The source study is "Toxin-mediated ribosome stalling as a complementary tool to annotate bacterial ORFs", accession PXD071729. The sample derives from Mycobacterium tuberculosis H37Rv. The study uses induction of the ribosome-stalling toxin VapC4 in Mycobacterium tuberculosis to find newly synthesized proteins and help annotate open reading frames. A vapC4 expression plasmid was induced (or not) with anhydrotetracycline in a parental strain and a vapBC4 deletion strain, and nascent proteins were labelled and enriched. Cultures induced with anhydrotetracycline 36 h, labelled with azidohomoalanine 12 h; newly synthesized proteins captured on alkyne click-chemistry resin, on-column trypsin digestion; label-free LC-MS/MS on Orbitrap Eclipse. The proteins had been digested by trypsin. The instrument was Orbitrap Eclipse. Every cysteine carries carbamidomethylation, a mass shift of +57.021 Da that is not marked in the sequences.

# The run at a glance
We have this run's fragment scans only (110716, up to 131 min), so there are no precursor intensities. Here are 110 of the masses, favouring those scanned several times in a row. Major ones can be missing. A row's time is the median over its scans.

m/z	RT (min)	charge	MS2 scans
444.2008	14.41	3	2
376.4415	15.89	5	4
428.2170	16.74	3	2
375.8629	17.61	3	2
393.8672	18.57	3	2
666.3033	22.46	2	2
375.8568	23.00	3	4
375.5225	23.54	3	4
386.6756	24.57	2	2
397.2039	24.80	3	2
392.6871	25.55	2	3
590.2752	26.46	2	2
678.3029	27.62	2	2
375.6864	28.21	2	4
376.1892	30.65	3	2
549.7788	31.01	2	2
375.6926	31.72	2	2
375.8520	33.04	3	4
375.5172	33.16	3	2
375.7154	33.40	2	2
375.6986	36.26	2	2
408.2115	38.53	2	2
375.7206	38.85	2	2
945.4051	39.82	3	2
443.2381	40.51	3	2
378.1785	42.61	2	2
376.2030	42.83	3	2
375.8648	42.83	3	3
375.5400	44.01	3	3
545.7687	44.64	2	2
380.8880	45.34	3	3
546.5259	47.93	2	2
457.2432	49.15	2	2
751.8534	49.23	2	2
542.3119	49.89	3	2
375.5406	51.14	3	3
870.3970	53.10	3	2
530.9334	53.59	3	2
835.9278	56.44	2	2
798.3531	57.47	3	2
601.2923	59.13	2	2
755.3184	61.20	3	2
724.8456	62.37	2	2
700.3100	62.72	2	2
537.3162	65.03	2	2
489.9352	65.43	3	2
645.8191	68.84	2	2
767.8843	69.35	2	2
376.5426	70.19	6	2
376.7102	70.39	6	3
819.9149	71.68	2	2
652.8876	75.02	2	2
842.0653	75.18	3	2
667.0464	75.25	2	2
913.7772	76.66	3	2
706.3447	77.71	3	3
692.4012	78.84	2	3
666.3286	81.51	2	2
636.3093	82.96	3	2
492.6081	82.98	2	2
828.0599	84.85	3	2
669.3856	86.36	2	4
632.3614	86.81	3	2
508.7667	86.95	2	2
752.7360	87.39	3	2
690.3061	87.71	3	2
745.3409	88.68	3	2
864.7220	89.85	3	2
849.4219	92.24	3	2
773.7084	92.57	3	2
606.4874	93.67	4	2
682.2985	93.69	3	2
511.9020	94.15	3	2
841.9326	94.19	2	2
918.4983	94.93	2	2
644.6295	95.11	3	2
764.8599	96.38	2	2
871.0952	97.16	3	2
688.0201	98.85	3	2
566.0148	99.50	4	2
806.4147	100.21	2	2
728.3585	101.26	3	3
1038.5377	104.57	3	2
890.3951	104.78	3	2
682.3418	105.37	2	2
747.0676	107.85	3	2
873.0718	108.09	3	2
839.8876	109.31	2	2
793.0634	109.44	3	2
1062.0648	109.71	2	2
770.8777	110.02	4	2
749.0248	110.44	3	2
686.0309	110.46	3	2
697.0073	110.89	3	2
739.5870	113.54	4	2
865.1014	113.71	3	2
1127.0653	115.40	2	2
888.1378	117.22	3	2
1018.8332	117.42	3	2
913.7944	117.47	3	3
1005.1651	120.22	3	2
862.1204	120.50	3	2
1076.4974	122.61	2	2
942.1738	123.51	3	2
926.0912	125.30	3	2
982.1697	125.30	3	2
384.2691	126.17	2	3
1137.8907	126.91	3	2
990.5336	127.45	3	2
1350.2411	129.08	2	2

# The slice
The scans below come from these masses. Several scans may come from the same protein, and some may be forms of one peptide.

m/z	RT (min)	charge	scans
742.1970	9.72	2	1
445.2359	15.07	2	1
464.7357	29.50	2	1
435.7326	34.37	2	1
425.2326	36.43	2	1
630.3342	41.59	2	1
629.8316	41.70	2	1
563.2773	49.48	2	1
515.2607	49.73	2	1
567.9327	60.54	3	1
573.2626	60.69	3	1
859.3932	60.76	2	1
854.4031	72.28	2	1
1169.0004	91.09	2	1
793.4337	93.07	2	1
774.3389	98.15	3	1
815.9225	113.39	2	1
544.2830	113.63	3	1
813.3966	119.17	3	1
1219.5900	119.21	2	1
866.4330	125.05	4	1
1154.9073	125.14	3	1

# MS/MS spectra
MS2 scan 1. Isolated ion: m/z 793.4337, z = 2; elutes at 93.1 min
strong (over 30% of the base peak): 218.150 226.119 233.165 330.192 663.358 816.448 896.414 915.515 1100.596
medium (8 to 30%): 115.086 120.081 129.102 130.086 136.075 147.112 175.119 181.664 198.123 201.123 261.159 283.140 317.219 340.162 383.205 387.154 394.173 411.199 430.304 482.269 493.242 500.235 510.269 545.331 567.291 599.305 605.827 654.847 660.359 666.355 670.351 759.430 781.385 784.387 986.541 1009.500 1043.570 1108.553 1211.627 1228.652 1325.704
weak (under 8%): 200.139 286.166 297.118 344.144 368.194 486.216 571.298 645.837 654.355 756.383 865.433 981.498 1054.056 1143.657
Matched peaks: y1+ at 147.112 | y2+ at 218.150 | y3+ at 317.219 | y4+ at 430.304 | y5+ at 545.331 | y6+ at 660.359 | y7+ at 759.430 | y8+ at 816.448 | y9+ at 915.515 | y10+ at 986.541 | y11+ at 1043.570 | y12+ at 1100.596 | y13+ at 1228.652 | y14+ at 1325.704 | y14++ at 663.358 | b2+ at 261.159 | y1-H2O+ at 129.102 | y1-NH3+ at 130.086 | y2-H2O+ at 200.139 | y2-NH3+ at 201.123 | y13-NH3+ at 1211.627 | y13-H2O++ at 605.827 | y14-H2O++ at 654.355 | y14-NH3++ at 654.847 | a2+ at 233.165 | internal-PQ-CO at 198.123 | internal-PQ at 226.119 | internal-PQG at 283.140 | internal-PQGG at 340.162 | internal-DDL at 344.144 | internal-GVDD at 387.154 | internal-PQGGA at 411.199 | internal-PQGGAV at 510.269 | F immonium at 120.081
Possible sequences:
1. LFPQGGAVGVDDLVAK | near certain, 99%

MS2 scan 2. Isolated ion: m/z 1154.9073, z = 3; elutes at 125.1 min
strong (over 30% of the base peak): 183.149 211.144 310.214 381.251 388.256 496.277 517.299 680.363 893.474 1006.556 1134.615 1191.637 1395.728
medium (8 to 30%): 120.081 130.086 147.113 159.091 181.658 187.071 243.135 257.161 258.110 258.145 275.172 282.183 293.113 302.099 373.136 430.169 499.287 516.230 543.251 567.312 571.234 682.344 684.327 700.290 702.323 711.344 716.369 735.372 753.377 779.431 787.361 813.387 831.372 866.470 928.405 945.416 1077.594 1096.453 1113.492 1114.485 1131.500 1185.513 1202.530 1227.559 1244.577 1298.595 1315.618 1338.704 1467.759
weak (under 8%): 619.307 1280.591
Matched peaks: y1+ at 147.113 | y2+ at 275.172 | y3+ at 388.256 | y4+ at 517.299 | y5+ at 680.363 | y6+ at 779.431 | y7+ at 893.474 | y8+ at 1006.556 | y9+ at 1077.594 | y10+ at 1134.615 | y11+ at 1191.637 | y12+ at 1338.704 | y13+ at 1395.728 | b2+ at 243.135 | b5+ at 516.230 | b8+ at 831.372 | b9+ at 945.416 | b10+ at 1131.500 | b11+ at 1244.577 | b12+ at 1315.618 | y1-NH3+ at 130.086 | y2-H2O+ at 257.161 | y2-NH3+ at 258.145 | y4-H2O+ at 499.287 | b7-H2O+ at 684.327 | b10-H2O+ at 1113.492 | b11-NH3+ at 1227.559 | b12-NH3+ at 1298.595 | internal-PI-CO at 183.149 | internal-EG at 187.071 | internal-PI at 211.144 | internal-GEA at 258.110 | internal-LAP at 282.183 | internal-YE at 293.113 | internal-EGD at 302.099 | internal-PIV at 310.214 | internal-ADGE at 373.136 | internal-APIV at 381.251 | internal-ENW at 430.169 | internal-PIVAD at 496.277 | F immonium at 120.081 | W immonium at 159.091
Possible sequences:
1. IEGDTSVENWLAPIVADGEAGFGGALNVYELQK | near certain, 99%

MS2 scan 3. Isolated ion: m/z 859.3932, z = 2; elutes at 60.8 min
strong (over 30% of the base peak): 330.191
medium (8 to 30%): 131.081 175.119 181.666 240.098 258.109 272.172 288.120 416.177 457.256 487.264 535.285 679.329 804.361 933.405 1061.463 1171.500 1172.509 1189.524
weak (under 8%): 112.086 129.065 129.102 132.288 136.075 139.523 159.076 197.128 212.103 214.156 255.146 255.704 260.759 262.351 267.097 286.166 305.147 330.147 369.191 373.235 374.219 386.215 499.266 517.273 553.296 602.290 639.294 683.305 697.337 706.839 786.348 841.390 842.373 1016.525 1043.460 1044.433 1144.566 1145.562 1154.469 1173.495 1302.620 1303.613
Matched peaks: y1+ at 175.119 | y2+ at 272.172 | y3+ at 386.215 | y4+ at 487.264 | y5+ at 602.290 | y6+ at 804.361 | y7+ at 933.405 | y8+ at 1061.463 | y9+ at 1189.524 | y10+ at 1302.620 | b2+ at 159.076 | b3+ at 288.120 | b4+ at 416.177 | y2-NH3+ at 255.146 | y3-NH3+ at 369.191 | y6-H2O+ at 786.348 | y8-H2O+ at 1043.460 | y8-NH3+ at 1044.433 | y9-H2O+ at 1171.500 | y9-NH3+ at 1172.509 | y11-H2O++ at 706.839 | a2+ at 131.081 | internal-NP at 212.103 | internal-EQ-H2O at 240.098 | internal-EQ at 258.109 | R-NH3 immonium at 112.086 | y10+ M+1 at 1303.613
Possible sequences:
1. SAEQIQQEW[Oxidation]DTNPR | very likely, 90%

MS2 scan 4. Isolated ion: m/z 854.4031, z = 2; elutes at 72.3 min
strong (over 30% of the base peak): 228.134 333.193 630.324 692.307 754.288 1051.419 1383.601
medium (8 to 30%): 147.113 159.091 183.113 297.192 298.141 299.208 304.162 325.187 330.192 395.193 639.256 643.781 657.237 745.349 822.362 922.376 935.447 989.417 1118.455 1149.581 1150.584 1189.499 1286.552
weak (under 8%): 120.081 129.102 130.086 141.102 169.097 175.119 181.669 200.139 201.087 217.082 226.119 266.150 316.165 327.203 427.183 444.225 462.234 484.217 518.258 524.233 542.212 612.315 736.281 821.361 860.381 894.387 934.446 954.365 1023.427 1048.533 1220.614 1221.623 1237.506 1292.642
Matched peaks: no ion series assigned
Possible sequences: unidentified

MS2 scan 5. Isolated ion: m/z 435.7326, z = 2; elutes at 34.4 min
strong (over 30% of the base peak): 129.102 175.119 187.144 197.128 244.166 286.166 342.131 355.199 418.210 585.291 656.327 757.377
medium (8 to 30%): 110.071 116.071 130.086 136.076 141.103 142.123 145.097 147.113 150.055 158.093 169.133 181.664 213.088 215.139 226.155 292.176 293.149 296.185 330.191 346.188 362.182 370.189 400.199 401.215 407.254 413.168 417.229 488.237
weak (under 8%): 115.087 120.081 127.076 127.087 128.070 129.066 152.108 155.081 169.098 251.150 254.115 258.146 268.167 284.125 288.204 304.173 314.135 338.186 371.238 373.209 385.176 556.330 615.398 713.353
Matched peaks: y1+ at 147.113 | y2+ at 244.166 | y3+ at 373.209 | y4+ at 488.237 | y5+ at 585.291 | y5++ at 293.149 | y6+ at 656.327 | y7+ at 757.377 | b2+ at 215.139 | y1-H2O+ at 129.102 | y1-NH3+ at 130.086 | y2-H2O+ at 226.155 | y3-H2O+ at 355.199 | y7-H2O++ at 370.189 | b2-H2O+ at 197.128 | b3-H2O+ at 268.167 | a2+ at 187.144 | internal-AP-CO at 141.103 | internal-AP at 169.098 | internal-PD at 213.088 | internal-APD at 284.125 | internal-PDE at 342.131 | internal-APDE at 413.168
Possible sequences:
1. ITAPDEPK | near certain, 99%

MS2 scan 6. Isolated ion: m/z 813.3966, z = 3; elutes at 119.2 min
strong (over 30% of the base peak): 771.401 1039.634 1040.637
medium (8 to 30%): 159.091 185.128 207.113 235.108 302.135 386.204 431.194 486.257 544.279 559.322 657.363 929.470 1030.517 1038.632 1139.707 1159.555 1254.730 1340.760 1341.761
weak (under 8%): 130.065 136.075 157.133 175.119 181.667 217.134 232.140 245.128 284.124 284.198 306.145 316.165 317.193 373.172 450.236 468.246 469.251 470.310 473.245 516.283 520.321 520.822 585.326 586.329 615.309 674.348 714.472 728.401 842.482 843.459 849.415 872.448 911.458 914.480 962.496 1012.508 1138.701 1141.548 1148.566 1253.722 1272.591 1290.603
Matched peaks: y1+ at 175.119 | y3+ at 317.193 | y5+ at 559.322 | y6+ at 674.348 | y7+ at 771.401 | y7++ at 386.204 | y8+ at 872.448 | y9+ at 929.470 | y10+ at 1030.517 | y11+ at 1159.555 | y12+ at 1290.603 | b2+ at 235.108 | b3+ at 306.145 | b8+ at 849.415 | b9+ at 962.496 | y9-H2O+ at 911.458 | y10-H2O+ at 1012.508 | y11-H2O+ at 1141.548 | y12-H2O+ at 1272.591 | a2+ at 207.113 | internal-APF at 316.165 | internal-PFAD at 431.194 | internal-PFADL at 544.279 | internal-PFADLI at 657.363 | Y immonium at 136.075 | W immonium at 159.091
Possible sequences:
1. AYAPFADLIWMETGTPDLEAAR | near certain, 99%
Likely interfering peptide: LAVSDVPVELAALIGR, 2+, precursor 811.98. Ions: b2+ at 185.128 | y2+ at 232.140 | b3+ at 284.198 | b5+ at 486.257 | b6+ at 585.326 | y10+ at 1038.632

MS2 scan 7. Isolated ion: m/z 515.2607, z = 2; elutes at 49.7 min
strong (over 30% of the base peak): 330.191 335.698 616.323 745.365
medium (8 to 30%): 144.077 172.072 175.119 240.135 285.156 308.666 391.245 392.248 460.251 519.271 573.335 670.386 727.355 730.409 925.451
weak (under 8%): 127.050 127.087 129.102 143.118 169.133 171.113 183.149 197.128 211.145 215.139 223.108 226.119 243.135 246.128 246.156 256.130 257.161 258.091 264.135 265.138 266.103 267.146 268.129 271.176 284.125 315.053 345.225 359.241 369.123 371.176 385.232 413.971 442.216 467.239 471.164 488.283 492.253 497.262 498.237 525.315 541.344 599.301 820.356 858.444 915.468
Matched peaks: y1+ at 175.119 | y2+ at 246.156 | y3+ at 359.241 | y4+ at 519.271 | y5+ at 616.323 | y5++ at 308.666 | y6+ at 745.365 | y7+ at 858.444 | y8+ at 915.468 | b2+ at 172.072 | b3+ at 285.156 | y5-NH3+ at 599.301 | y6-H2O+ at 727.355 | b3-H2O+ at 267.146 | b3-NH3+ at 268.129 | a2+ at 144.077 | a3+ at 257.161 | internal-GI-CO at 143.118 | internal-GI at 171.113 | internal-IE-CO at 215.139 | internal-IE at 243.135 | internal-PC at 258.091 | internal-PCI at 371.176
Possible sequences:
1. NGIEPCIAR | near certain, 99%

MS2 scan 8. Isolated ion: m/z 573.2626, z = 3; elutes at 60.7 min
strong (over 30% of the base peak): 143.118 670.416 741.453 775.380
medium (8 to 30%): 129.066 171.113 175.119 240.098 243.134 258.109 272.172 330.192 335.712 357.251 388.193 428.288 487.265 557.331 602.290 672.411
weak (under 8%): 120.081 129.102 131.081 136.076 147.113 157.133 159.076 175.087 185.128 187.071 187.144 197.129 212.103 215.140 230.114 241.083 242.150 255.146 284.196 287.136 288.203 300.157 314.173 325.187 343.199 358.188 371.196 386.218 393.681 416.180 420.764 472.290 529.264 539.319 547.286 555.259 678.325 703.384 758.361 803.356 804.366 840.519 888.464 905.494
Matched peaks: y1+ at 175.119 | y2+ at 272.172 | y3+ at 386.218 | y4+ at 487.265 | y5+ at 602.290 | y6+ at 804.366 | b2+ at 159.076 | b4+ at 416.180 | b5+ at 529.264 | y2-NH3+ at 255.146 | y6-H2O++ at 393.681 | a2+ at 131.081
Possible sequences:
1. SAEQIQQEW[Oxidation]DTNPR | toss-up, 40%

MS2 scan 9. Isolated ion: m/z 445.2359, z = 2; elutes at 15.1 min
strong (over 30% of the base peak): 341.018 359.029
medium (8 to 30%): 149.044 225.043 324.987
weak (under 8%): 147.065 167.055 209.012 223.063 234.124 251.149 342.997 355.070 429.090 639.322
Matched peaks: y5+ at 639.322 | b2+ at 251.149
Possible sequences:
1. LHPTEHR | toss-up, 60%

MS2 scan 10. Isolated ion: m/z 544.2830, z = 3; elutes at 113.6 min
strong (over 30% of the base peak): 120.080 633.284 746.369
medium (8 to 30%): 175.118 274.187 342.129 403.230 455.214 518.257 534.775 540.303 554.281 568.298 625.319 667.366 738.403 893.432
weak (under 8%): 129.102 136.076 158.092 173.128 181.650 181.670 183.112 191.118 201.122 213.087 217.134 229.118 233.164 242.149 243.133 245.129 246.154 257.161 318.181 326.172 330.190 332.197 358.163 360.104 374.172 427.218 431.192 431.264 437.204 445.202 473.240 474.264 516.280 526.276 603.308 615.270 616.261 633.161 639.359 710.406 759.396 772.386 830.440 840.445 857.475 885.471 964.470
Matched peaks: y1+ at 175.118 | y2+ at 274.187 | y3+ at 403.230 | y4+ at 518.257 | y5+ at 633.284 | y6+ at 746.369 | y7+ at 893.432 | y8+ at 964.470 | b3+ at 326.172 | b4+ at 455.214 | b5+ at 568.298 | b6+ at 667.366 | b7+ at 738.403 | b8+ at 885.471 | y1-NH3+ at 158.092 | y2-NH3+ at 257.161 | y5-H2O+ at 615.270 | y5-NH3+ at 616.261 | b4-H2O+ at 437.204 | a4+ at 427.218 | a5+ at 540.303 | a7+ at 710.406 | a8+ at 857.475 | internal-ID-CO at 201.122 | internal-PD at 213.087 | internal-ID at 229.118 | internal-EI at 243.133 | internal-VAF at 318.181 | internal-AFI at 332.197 | internal-PDE at 342.129 | internal-DEI at 358.163 | internal-DDE at 360.104 | internal-IVAF at 431.264 | internal-PDEIV at 554.281 | internal-PDEIVA at 625.319 | F immonium at 120.080
Possible sequences:
1. LPDEIVAFIDDEVR | near certain, 99%

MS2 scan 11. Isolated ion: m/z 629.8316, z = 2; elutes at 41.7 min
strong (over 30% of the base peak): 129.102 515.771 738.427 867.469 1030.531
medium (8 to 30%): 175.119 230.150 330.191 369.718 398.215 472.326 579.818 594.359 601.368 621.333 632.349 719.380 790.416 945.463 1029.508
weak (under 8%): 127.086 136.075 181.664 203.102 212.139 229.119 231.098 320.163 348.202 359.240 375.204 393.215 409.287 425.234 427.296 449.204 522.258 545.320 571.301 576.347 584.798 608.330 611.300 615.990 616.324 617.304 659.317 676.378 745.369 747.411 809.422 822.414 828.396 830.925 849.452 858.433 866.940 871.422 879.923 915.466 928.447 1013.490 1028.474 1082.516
Compared with scan 7, this peptide measures about 229.14 Da heavier. The peaks in common include scan 7's y1+, y3+, y5+, y6+, y7+ and y8+.
Matched peaks: y1+ at 175.119 | y3+ at 359.240 | y5+ at 616.324 | y6+ at 745.369 | y7+ at 858.433 | y8+ at 915.466 | y9+ at 1029.508 | b2+ at 230.150 | b9+ at 1013.490 | b2-H2O+ at 212.139
Possible sequences:
1. TKNGIEPCIAR | very likely, 90%
Likely interfering peptide: TKYEHELALR, 2+, precursor 630.34. Ions: b3+ at 393.215 | y4+ at 472.326 | b4+ at 522.258 | y5+ at 601.368 | b5+ at 659.317 | y6+ at 738.427 | y7+ at 867.469 | y8+ at 1030.531

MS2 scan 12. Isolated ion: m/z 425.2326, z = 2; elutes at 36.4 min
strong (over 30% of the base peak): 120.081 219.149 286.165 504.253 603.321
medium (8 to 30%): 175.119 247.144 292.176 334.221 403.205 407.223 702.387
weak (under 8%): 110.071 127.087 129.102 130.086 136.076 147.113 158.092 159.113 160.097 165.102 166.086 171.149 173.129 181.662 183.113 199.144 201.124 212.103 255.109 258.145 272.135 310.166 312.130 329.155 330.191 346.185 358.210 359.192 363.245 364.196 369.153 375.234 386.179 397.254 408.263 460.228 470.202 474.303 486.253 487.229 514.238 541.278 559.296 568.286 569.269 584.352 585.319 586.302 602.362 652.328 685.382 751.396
Matched peaks: y1+ at 175.119 | y3+ at 346.185 | y4+ at 403.205 | y5+ at 504.253 | y6+ at 603.321 | y7+ at 702.387 | b2+ at 247.144 | y1-NH3+ at 158.092 | y2-NH3+ at 272.135 | y3-NH3+ at 329.155 | y4-NH3+ at 386.179 | y5-NH3+ at 487.229 | a2+ at 219.149 | internal-VV-CO at 171.149 | internal-VT-CO at 173.129 | internal-VT-H2O at 183.113 | internal-VV at 199.144 | internal-VT at 201.124 | internal-VTG at 258.145 | F immonium at 120.081
Possible sequences:
1. FVVTGGNR | near certain, 99%

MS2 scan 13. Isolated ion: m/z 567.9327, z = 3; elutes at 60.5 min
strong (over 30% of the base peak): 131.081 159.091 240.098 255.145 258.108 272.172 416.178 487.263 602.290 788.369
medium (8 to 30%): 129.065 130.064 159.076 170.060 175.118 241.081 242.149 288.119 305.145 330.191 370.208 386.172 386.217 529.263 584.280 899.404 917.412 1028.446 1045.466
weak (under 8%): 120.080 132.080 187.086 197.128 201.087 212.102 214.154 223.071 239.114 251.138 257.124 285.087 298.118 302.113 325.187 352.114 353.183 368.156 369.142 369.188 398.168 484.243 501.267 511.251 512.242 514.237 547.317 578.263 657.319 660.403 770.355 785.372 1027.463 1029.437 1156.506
Relative to scan 3, this peptide measures about 16.00 Da lighter. Recurring here: scan 3's b2+, b3+, b4+, y1+, y2+, y3+, y4+ and y5+. Moved by the same mass: scan 3's y6+ to 788.369, y7+ to 917.412, y8+ to 1045.466.
Matched peaks: y1+ at 175.118 | y2+ at 272.172 | y3+ at 386.217 | y4+ at 487.263 | y5+ at 602.290 | y6+ at 788.369 | y7+ at 917.412 | y8+ at 1045.466 | b2+ at 159.076 | b3+ at 288.119 | b4+ at 416.178 | b5+ at 529.263 | b6+ at 657.319 | b7+ at 785.372 | y2-NH3+ at 255.145 | y3-NH3+ at 369.188 | y5-H2O+ at 584.280 | y6-H2O+ at 770.355 | y6-NH3++ at 386.172 | y7-H2O+ at 899.404 | y8-H2O+ at 1027.463 | y8-NH3+ at 1028.446 | y8-H2O++ at 514.237 | y9-NH3+ at 1156.506 | y9-H2O++ at 578.263 | b4-H2O+ at 398.168 | b5-H2O+ at 511.251 | a2+ at 131.081 | a5+ at 501.267 | internal-AE at 201.087 | internal-NP at 212.102 | internal-QI-CO at 214.154 | internal-EQ-H2O at 240.098 | internal-QI at 242.149 | internal-QQ at 257.124 | internal-EQ at 258.108 | internal-WD at 302.113 | internal-QIQ at 370.208 | W immonium at 159.091
Possible sequences:
1. SAEQIQQEWDTNPR | near certain, 99%

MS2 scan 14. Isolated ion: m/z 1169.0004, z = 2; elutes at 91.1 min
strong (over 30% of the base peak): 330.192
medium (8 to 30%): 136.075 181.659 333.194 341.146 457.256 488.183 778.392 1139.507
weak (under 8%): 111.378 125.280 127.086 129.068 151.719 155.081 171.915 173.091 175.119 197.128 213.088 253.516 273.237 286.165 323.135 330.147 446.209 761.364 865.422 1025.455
Matched peaks: y2+ at 333.194 | y6+ at 778.392 | y7+ at 865.422 | y8+ at 1025.455 | y9+ at 1139.507 | y6-NH3+ at 761.364 | a2+ at 173.091 | internal-PDQ at 341.146 | internal-PSFN at 446.209 | internal-PDQM[Oxidation] at 488.183 | Y immonium at 136.075
Possible sequences:
1. AEYPDQM[Oxidation]LAYNCSPSFNWK | very likely, 90%

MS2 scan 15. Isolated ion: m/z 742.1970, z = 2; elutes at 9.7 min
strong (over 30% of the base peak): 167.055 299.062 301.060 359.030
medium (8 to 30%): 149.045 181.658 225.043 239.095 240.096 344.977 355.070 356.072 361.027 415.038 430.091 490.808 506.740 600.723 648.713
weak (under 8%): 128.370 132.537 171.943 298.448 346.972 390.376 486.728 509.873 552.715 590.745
Matched peaks: no ion series assigned
Possible sequences: not identified

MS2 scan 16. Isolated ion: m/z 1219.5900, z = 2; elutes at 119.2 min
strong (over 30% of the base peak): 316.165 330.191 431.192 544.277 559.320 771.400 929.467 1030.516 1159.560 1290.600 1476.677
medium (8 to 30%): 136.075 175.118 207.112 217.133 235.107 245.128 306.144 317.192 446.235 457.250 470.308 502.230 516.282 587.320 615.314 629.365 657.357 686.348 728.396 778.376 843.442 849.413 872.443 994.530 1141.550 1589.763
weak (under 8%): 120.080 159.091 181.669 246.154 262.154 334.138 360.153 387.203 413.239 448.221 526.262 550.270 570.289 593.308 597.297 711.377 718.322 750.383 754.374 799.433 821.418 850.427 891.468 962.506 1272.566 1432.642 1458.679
Same neutral mass as scan 6, in a different charge state and at about the same time. Shared peaks include that scan's y3+, y5+, y7+, y8+, y9+, y10+, y11+ and y12+.
Matched peaks: y1+ at 175.118 | y2+ at 246.154 | y3+ at 317.192 | y4+ at 446.235 | y5+ at 559.320 | y7+ at 771.400 | y8+ at 872.443 | y9+ at 929.467 | y10+ at 1030.516 | y11+ at 1159.560 | y12+ at 1290.600 | y13+ at 1476.677 | y14+ at 1589.763 | b2+ at 235.107 | b3+ at 306.144 | b5+ at 550.270 | b8+ at 849.413 | b9+ at 962.506 | y7-NH3+ at 754.374 | y11-H2O+ at 1141.550 | y13-H2O+ at 1458.679 | b7-H2O+ at 718.322 | a2+ at 207.112 | a8+ at 821.418 | internal-PF-CO at 217.133 | internal-PF at 245.128 | internal-APF at 316.165 | internal-FAD at 334.138 | internal-APFA at 387.203 | internal-ADLI at 413.239 | internal-PFAD at 431.192 | internal-PFADL at 544.277 | internal-PFADLI at 657.357 | F immonium at 120.080 | Y immonium at 136.075 | W immonium at 159.091
Possible sequences:
1. AYAPFADLIWMETGTPDLEAAR | near certain, 99%

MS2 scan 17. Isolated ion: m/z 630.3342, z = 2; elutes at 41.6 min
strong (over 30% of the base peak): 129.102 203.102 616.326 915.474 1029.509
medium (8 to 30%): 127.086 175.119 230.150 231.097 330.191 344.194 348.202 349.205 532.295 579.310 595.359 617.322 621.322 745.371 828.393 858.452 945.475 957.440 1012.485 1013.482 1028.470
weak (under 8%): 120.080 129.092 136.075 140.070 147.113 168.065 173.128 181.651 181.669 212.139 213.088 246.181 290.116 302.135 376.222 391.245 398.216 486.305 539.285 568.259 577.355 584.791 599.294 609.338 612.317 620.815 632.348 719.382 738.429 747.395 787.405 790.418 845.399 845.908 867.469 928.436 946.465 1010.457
Matched peaks: y1+ at 175.119 | y5+ at 616.326 | y6+ at 745.371 | y7+ at 858.452 | y8+ at 915.474 | y9+ at 1029.509 | y10++ at 579.310 | b2+ at 230.150 | b3+ at 344.194 | y5-NH3+ at 599.294 | y9-NH3+ at 1012.485 | b2-H2O+ at 212.139 | parent-NH3++ at 621.322 | y9-NH3+ M+1 at 1013.482
Possible sequences:
1. TKNGIEPCIAR with an M+1 precursor | near certain, 99%

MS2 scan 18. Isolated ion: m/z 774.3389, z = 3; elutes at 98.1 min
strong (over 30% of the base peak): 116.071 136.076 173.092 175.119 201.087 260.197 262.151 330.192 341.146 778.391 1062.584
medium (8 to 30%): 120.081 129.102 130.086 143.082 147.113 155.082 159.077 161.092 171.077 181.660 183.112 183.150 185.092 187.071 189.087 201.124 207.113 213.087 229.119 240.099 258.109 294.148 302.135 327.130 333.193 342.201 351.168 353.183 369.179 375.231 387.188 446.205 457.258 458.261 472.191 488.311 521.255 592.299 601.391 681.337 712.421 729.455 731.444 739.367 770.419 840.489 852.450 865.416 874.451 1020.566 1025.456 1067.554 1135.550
Relative to scan 14, this peptide measures about 15.99 Da lighter. The peaks in common include that scan's y2+, y6+, y7+ and y8+.
Matched peaks: y1+ at 147.113 | y2+ at 333.193 | y5+ at 681.337 | y6+ at 778.391 | y7+ at 865.416 | y8+ at 1025.456 | b2+ at 201.087 | y1-H2O+ at 129.102 | y1-NH3+ at 130.086 | a2+ at 173.092 | internal-PDQ at 341.146 | internal-PSFN at 446.205 | internal-PDQM at 472.191 | F immonium at 120.081 | Y immonium at 136.076
Possible sequences:
1. AEYPDQMLAYNCSPSFNWK | very likely, 90%

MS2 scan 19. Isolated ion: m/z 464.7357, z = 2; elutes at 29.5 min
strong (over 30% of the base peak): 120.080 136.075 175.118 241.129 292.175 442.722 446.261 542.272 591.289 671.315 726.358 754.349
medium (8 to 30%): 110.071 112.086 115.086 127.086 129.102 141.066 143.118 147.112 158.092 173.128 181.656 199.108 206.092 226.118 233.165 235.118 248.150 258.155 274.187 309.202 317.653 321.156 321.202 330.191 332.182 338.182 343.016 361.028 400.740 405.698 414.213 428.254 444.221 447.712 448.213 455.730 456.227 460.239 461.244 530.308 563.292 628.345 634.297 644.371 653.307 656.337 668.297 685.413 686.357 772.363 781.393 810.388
Matched peaks: y1+ at 175.118 | y2+ at 338.182 | y4+ at 542.272 | y5+ at 671.315 | y6++ at 414.213 | b2+ at 258.155 | b4+ at 444.221 | b5+ at 591.289 | b6+ at 754.349 | y1-NH3+ at 158.092 | y2-NH3+ at 321.156 | y5-H2O+ at 653.307 | y6-NH3+ at 810.388 | y6-NH3++ at 405.698 | b2-NH3+ at 241.129 | a5+ at 563.292 | a6+ at 726.358 | parent-H2O++ at 455.730 | parent-NH3++ at 456.227 | R-NH3 immonium at 112.086 | F immonium at 120.080 | Y immonium at 136.075
Possible sequences:
1. TREGFYR | near certain, 99%

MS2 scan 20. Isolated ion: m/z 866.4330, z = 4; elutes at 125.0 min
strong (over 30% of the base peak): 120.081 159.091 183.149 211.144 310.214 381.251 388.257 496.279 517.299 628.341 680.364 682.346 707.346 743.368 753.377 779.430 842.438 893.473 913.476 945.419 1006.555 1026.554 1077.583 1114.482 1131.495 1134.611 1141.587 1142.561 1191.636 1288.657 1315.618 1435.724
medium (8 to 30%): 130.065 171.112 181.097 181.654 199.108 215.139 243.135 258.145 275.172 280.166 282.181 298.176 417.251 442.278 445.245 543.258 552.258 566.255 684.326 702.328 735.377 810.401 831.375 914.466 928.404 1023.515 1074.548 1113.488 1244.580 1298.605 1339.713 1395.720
The same neutral mass as scan 2, in a different charge state and at about the same time. Shared peaks include scan 2's y5+, y6+, y7+, y8+, y9+, y10+, y11+ and y13+.
Matched peaks: y2+ at 275.172 | y3+ at 388.257 | y4+ at 517.299 | y5+ at 680.364 | y6+ at 779.430 | y7+ at 893.473 | y8+ at 1006.555 | y9+ at 1077.583 | y10+ at 1134.611 | y11+ at 1191.636 | y13+ at 1395.720 | y21++ at 1074.548 | b2+ at 243.135 | b7+ at 702.328 | b8+ at 831.375 | b9+ at 945.419 | b10+ at 1131.495 | b11+ at 1244.580 | b12+ at 1315.618 | y2-NH3+ at 258.145 | b7-H2O+ at 684.326 | b10-H2O+ at 1113.488 | b10-NH3+ at 1114.482 | b12-NH3+ at 1298.605 | a2+ at 215.139 | internal-VA at 171.112 | internal-PI-CO at 183.149 | internal-PI at 211.144 | internal-LAP at 282.181 | internal-PIV at 310.214 | internal-APIV at 381.251 | internal-PIVAD at 496.279 | internal-ENWL at 543.258 | F immonium at 120.081 | W immonium at 159.091
Possible sequences:
1. IEGDTSVENWLAPIVADGEAGFGGALNVYELQK | near certain, 99%

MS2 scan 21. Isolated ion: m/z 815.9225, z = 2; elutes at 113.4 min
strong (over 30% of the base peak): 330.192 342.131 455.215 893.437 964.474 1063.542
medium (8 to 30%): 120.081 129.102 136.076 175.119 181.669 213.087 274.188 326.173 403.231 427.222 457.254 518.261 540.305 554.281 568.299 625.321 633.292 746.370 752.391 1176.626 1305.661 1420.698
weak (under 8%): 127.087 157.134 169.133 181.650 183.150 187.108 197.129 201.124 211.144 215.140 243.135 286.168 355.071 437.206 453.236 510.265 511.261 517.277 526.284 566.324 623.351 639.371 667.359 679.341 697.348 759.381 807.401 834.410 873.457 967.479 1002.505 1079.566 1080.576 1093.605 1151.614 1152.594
The same neutral mass as scan 10, in a different charge state and at about the same time. Recurring here: that scan's y1+, y2+, y3+, y4+, y5+, y6+, y7+ and y8+.
Matched peaks: y1+ at 175.119 | y2+ at 274.188 | y3+ at 403.231 | y4+ at 518.261 | y5+ at 633.292 | y6+ at 746.370 | y7+ at 893.437 | y8+ at 964.474 | y9+ at 1063.542 | y10+ at 1176.626 | y11+ at 1305.661 | y12+ at 1420.698 | y13++ at 759.381 | b2+ at 211.144 | b3+ at 326.173 | b4+ at 455.215 | b5+ at 568.299 | b4-H2O+ at 437.206 | a2+ at 183.150 | a4+ at 427.222 | a5+ at 540.305 | parent-NH3++ at 807.401 | internal-PD at 213.087 | internal-EI-CO at 215.140 | internal-EI at 243.135 | internal-PDE at 342.131 | internal-PDEIV at 554.281 | internal-PDEIVA at 625.321 | F immonium at 120.081
Possible sequences:
1. LPDEIVAFIDDEVR | near certain, 99%

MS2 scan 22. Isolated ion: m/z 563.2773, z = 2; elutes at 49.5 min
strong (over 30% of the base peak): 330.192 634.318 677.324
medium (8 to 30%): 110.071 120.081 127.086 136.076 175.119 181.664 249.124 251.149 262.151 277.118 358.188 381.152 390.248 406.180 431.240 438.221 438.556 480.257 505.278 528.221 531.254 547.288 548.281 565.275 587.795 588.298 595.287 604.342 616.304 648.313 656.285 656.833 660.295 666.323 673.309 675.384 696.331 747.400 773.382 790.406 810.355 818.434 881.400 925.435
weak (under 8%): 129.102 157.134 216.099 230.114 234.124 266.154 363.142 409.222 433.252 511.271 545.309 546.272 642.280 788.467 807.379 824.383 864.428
Matched peaks: y1+ at 175.119 | y3+ at 409.222 | y4+ at 480.257 | y5+ at 595.287 | y6+ at 696.331 | y7+ at 824.383 | y8+ at 925.435 | F immonium at 120.081
Possible sequences:
1. TVTQTDASFR | very likely, 90%

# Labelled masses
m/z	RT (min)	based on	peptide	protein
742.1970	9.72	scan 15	unlabelled	-
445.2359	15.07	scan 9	LHPTEHR (uncertain)	murA, if the peptide is right
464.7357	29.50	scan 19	TREGFYR	icl
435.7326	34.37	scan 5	ITAPDEPK	murA
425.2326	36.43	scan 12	FVVTGGNR	murA
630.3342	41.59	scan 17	TKNGIEPCIAR with an M+1 precursor	icl
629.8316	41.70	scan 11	TKNGIEPCIAR	icl
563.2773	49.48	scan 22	TVTQTDASFR	murA
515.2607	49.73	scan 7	NGIEPCIAR	icl
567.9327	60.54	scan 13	SAEQIQQEWDTNPR	icl
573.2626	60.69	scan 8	SAEQIQQEW[Oxidation]DTNPR (only a guess)	icl, if the peptide is right
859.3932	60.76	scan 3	SAEQIQQEW[Oxidation]DTNPR	icl
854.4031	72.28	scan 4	unlabelled	-
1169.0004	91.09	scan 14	AEYPDQM[Oxidation]LAYNCSPSFNWK	icl
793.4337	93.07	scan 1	LFPQGGAVGVDDLVAK	rplO
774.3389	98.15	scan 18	AEYPDQMLAYNCSPSFNWK	icl
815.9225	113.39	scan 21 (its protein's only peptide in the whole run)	LPDEIVAFIDDEVR	mazE3 (rests on one peptide)
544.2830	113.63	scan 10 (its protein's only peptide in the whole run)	LPDEIVAFIDDEVR	mazE3 (rests on one peptide)
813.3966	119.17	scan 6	AYAPFADLIWMETGTPDLEAAR	icl
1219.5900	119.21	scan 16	AYAPFADLIWMETGTPDLEAAR	icl
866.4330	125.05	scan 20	IEGDTSVENWLAPIVADGEAGFGGALNVYELQK	icl
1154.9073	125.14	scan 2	IEGDTSVENWLAPIVADGEAGFGGALNVYELQK	icl

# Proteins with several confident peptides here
- Scans 2, 3, 6, 7, 11, 13, 14, 16, 17, 18, 19 and 20: 7 peptides of Isocitrate lyase (icl, P9WKK7). These scans cover residues 9-22, 137-169, 254-271, 274-295 and 303-321 of its 428 residues. Scan 8 may belong here too.
- Scans 5, 12 and 22: 3 peptides of UDP-N-acetylglucosamine 1-carboxyvinyltransferase (murA, P9WJM1). These scans cover residues 5-12, 74-81 and 273-282 of its 418 residues. Scan 9 may belong here too.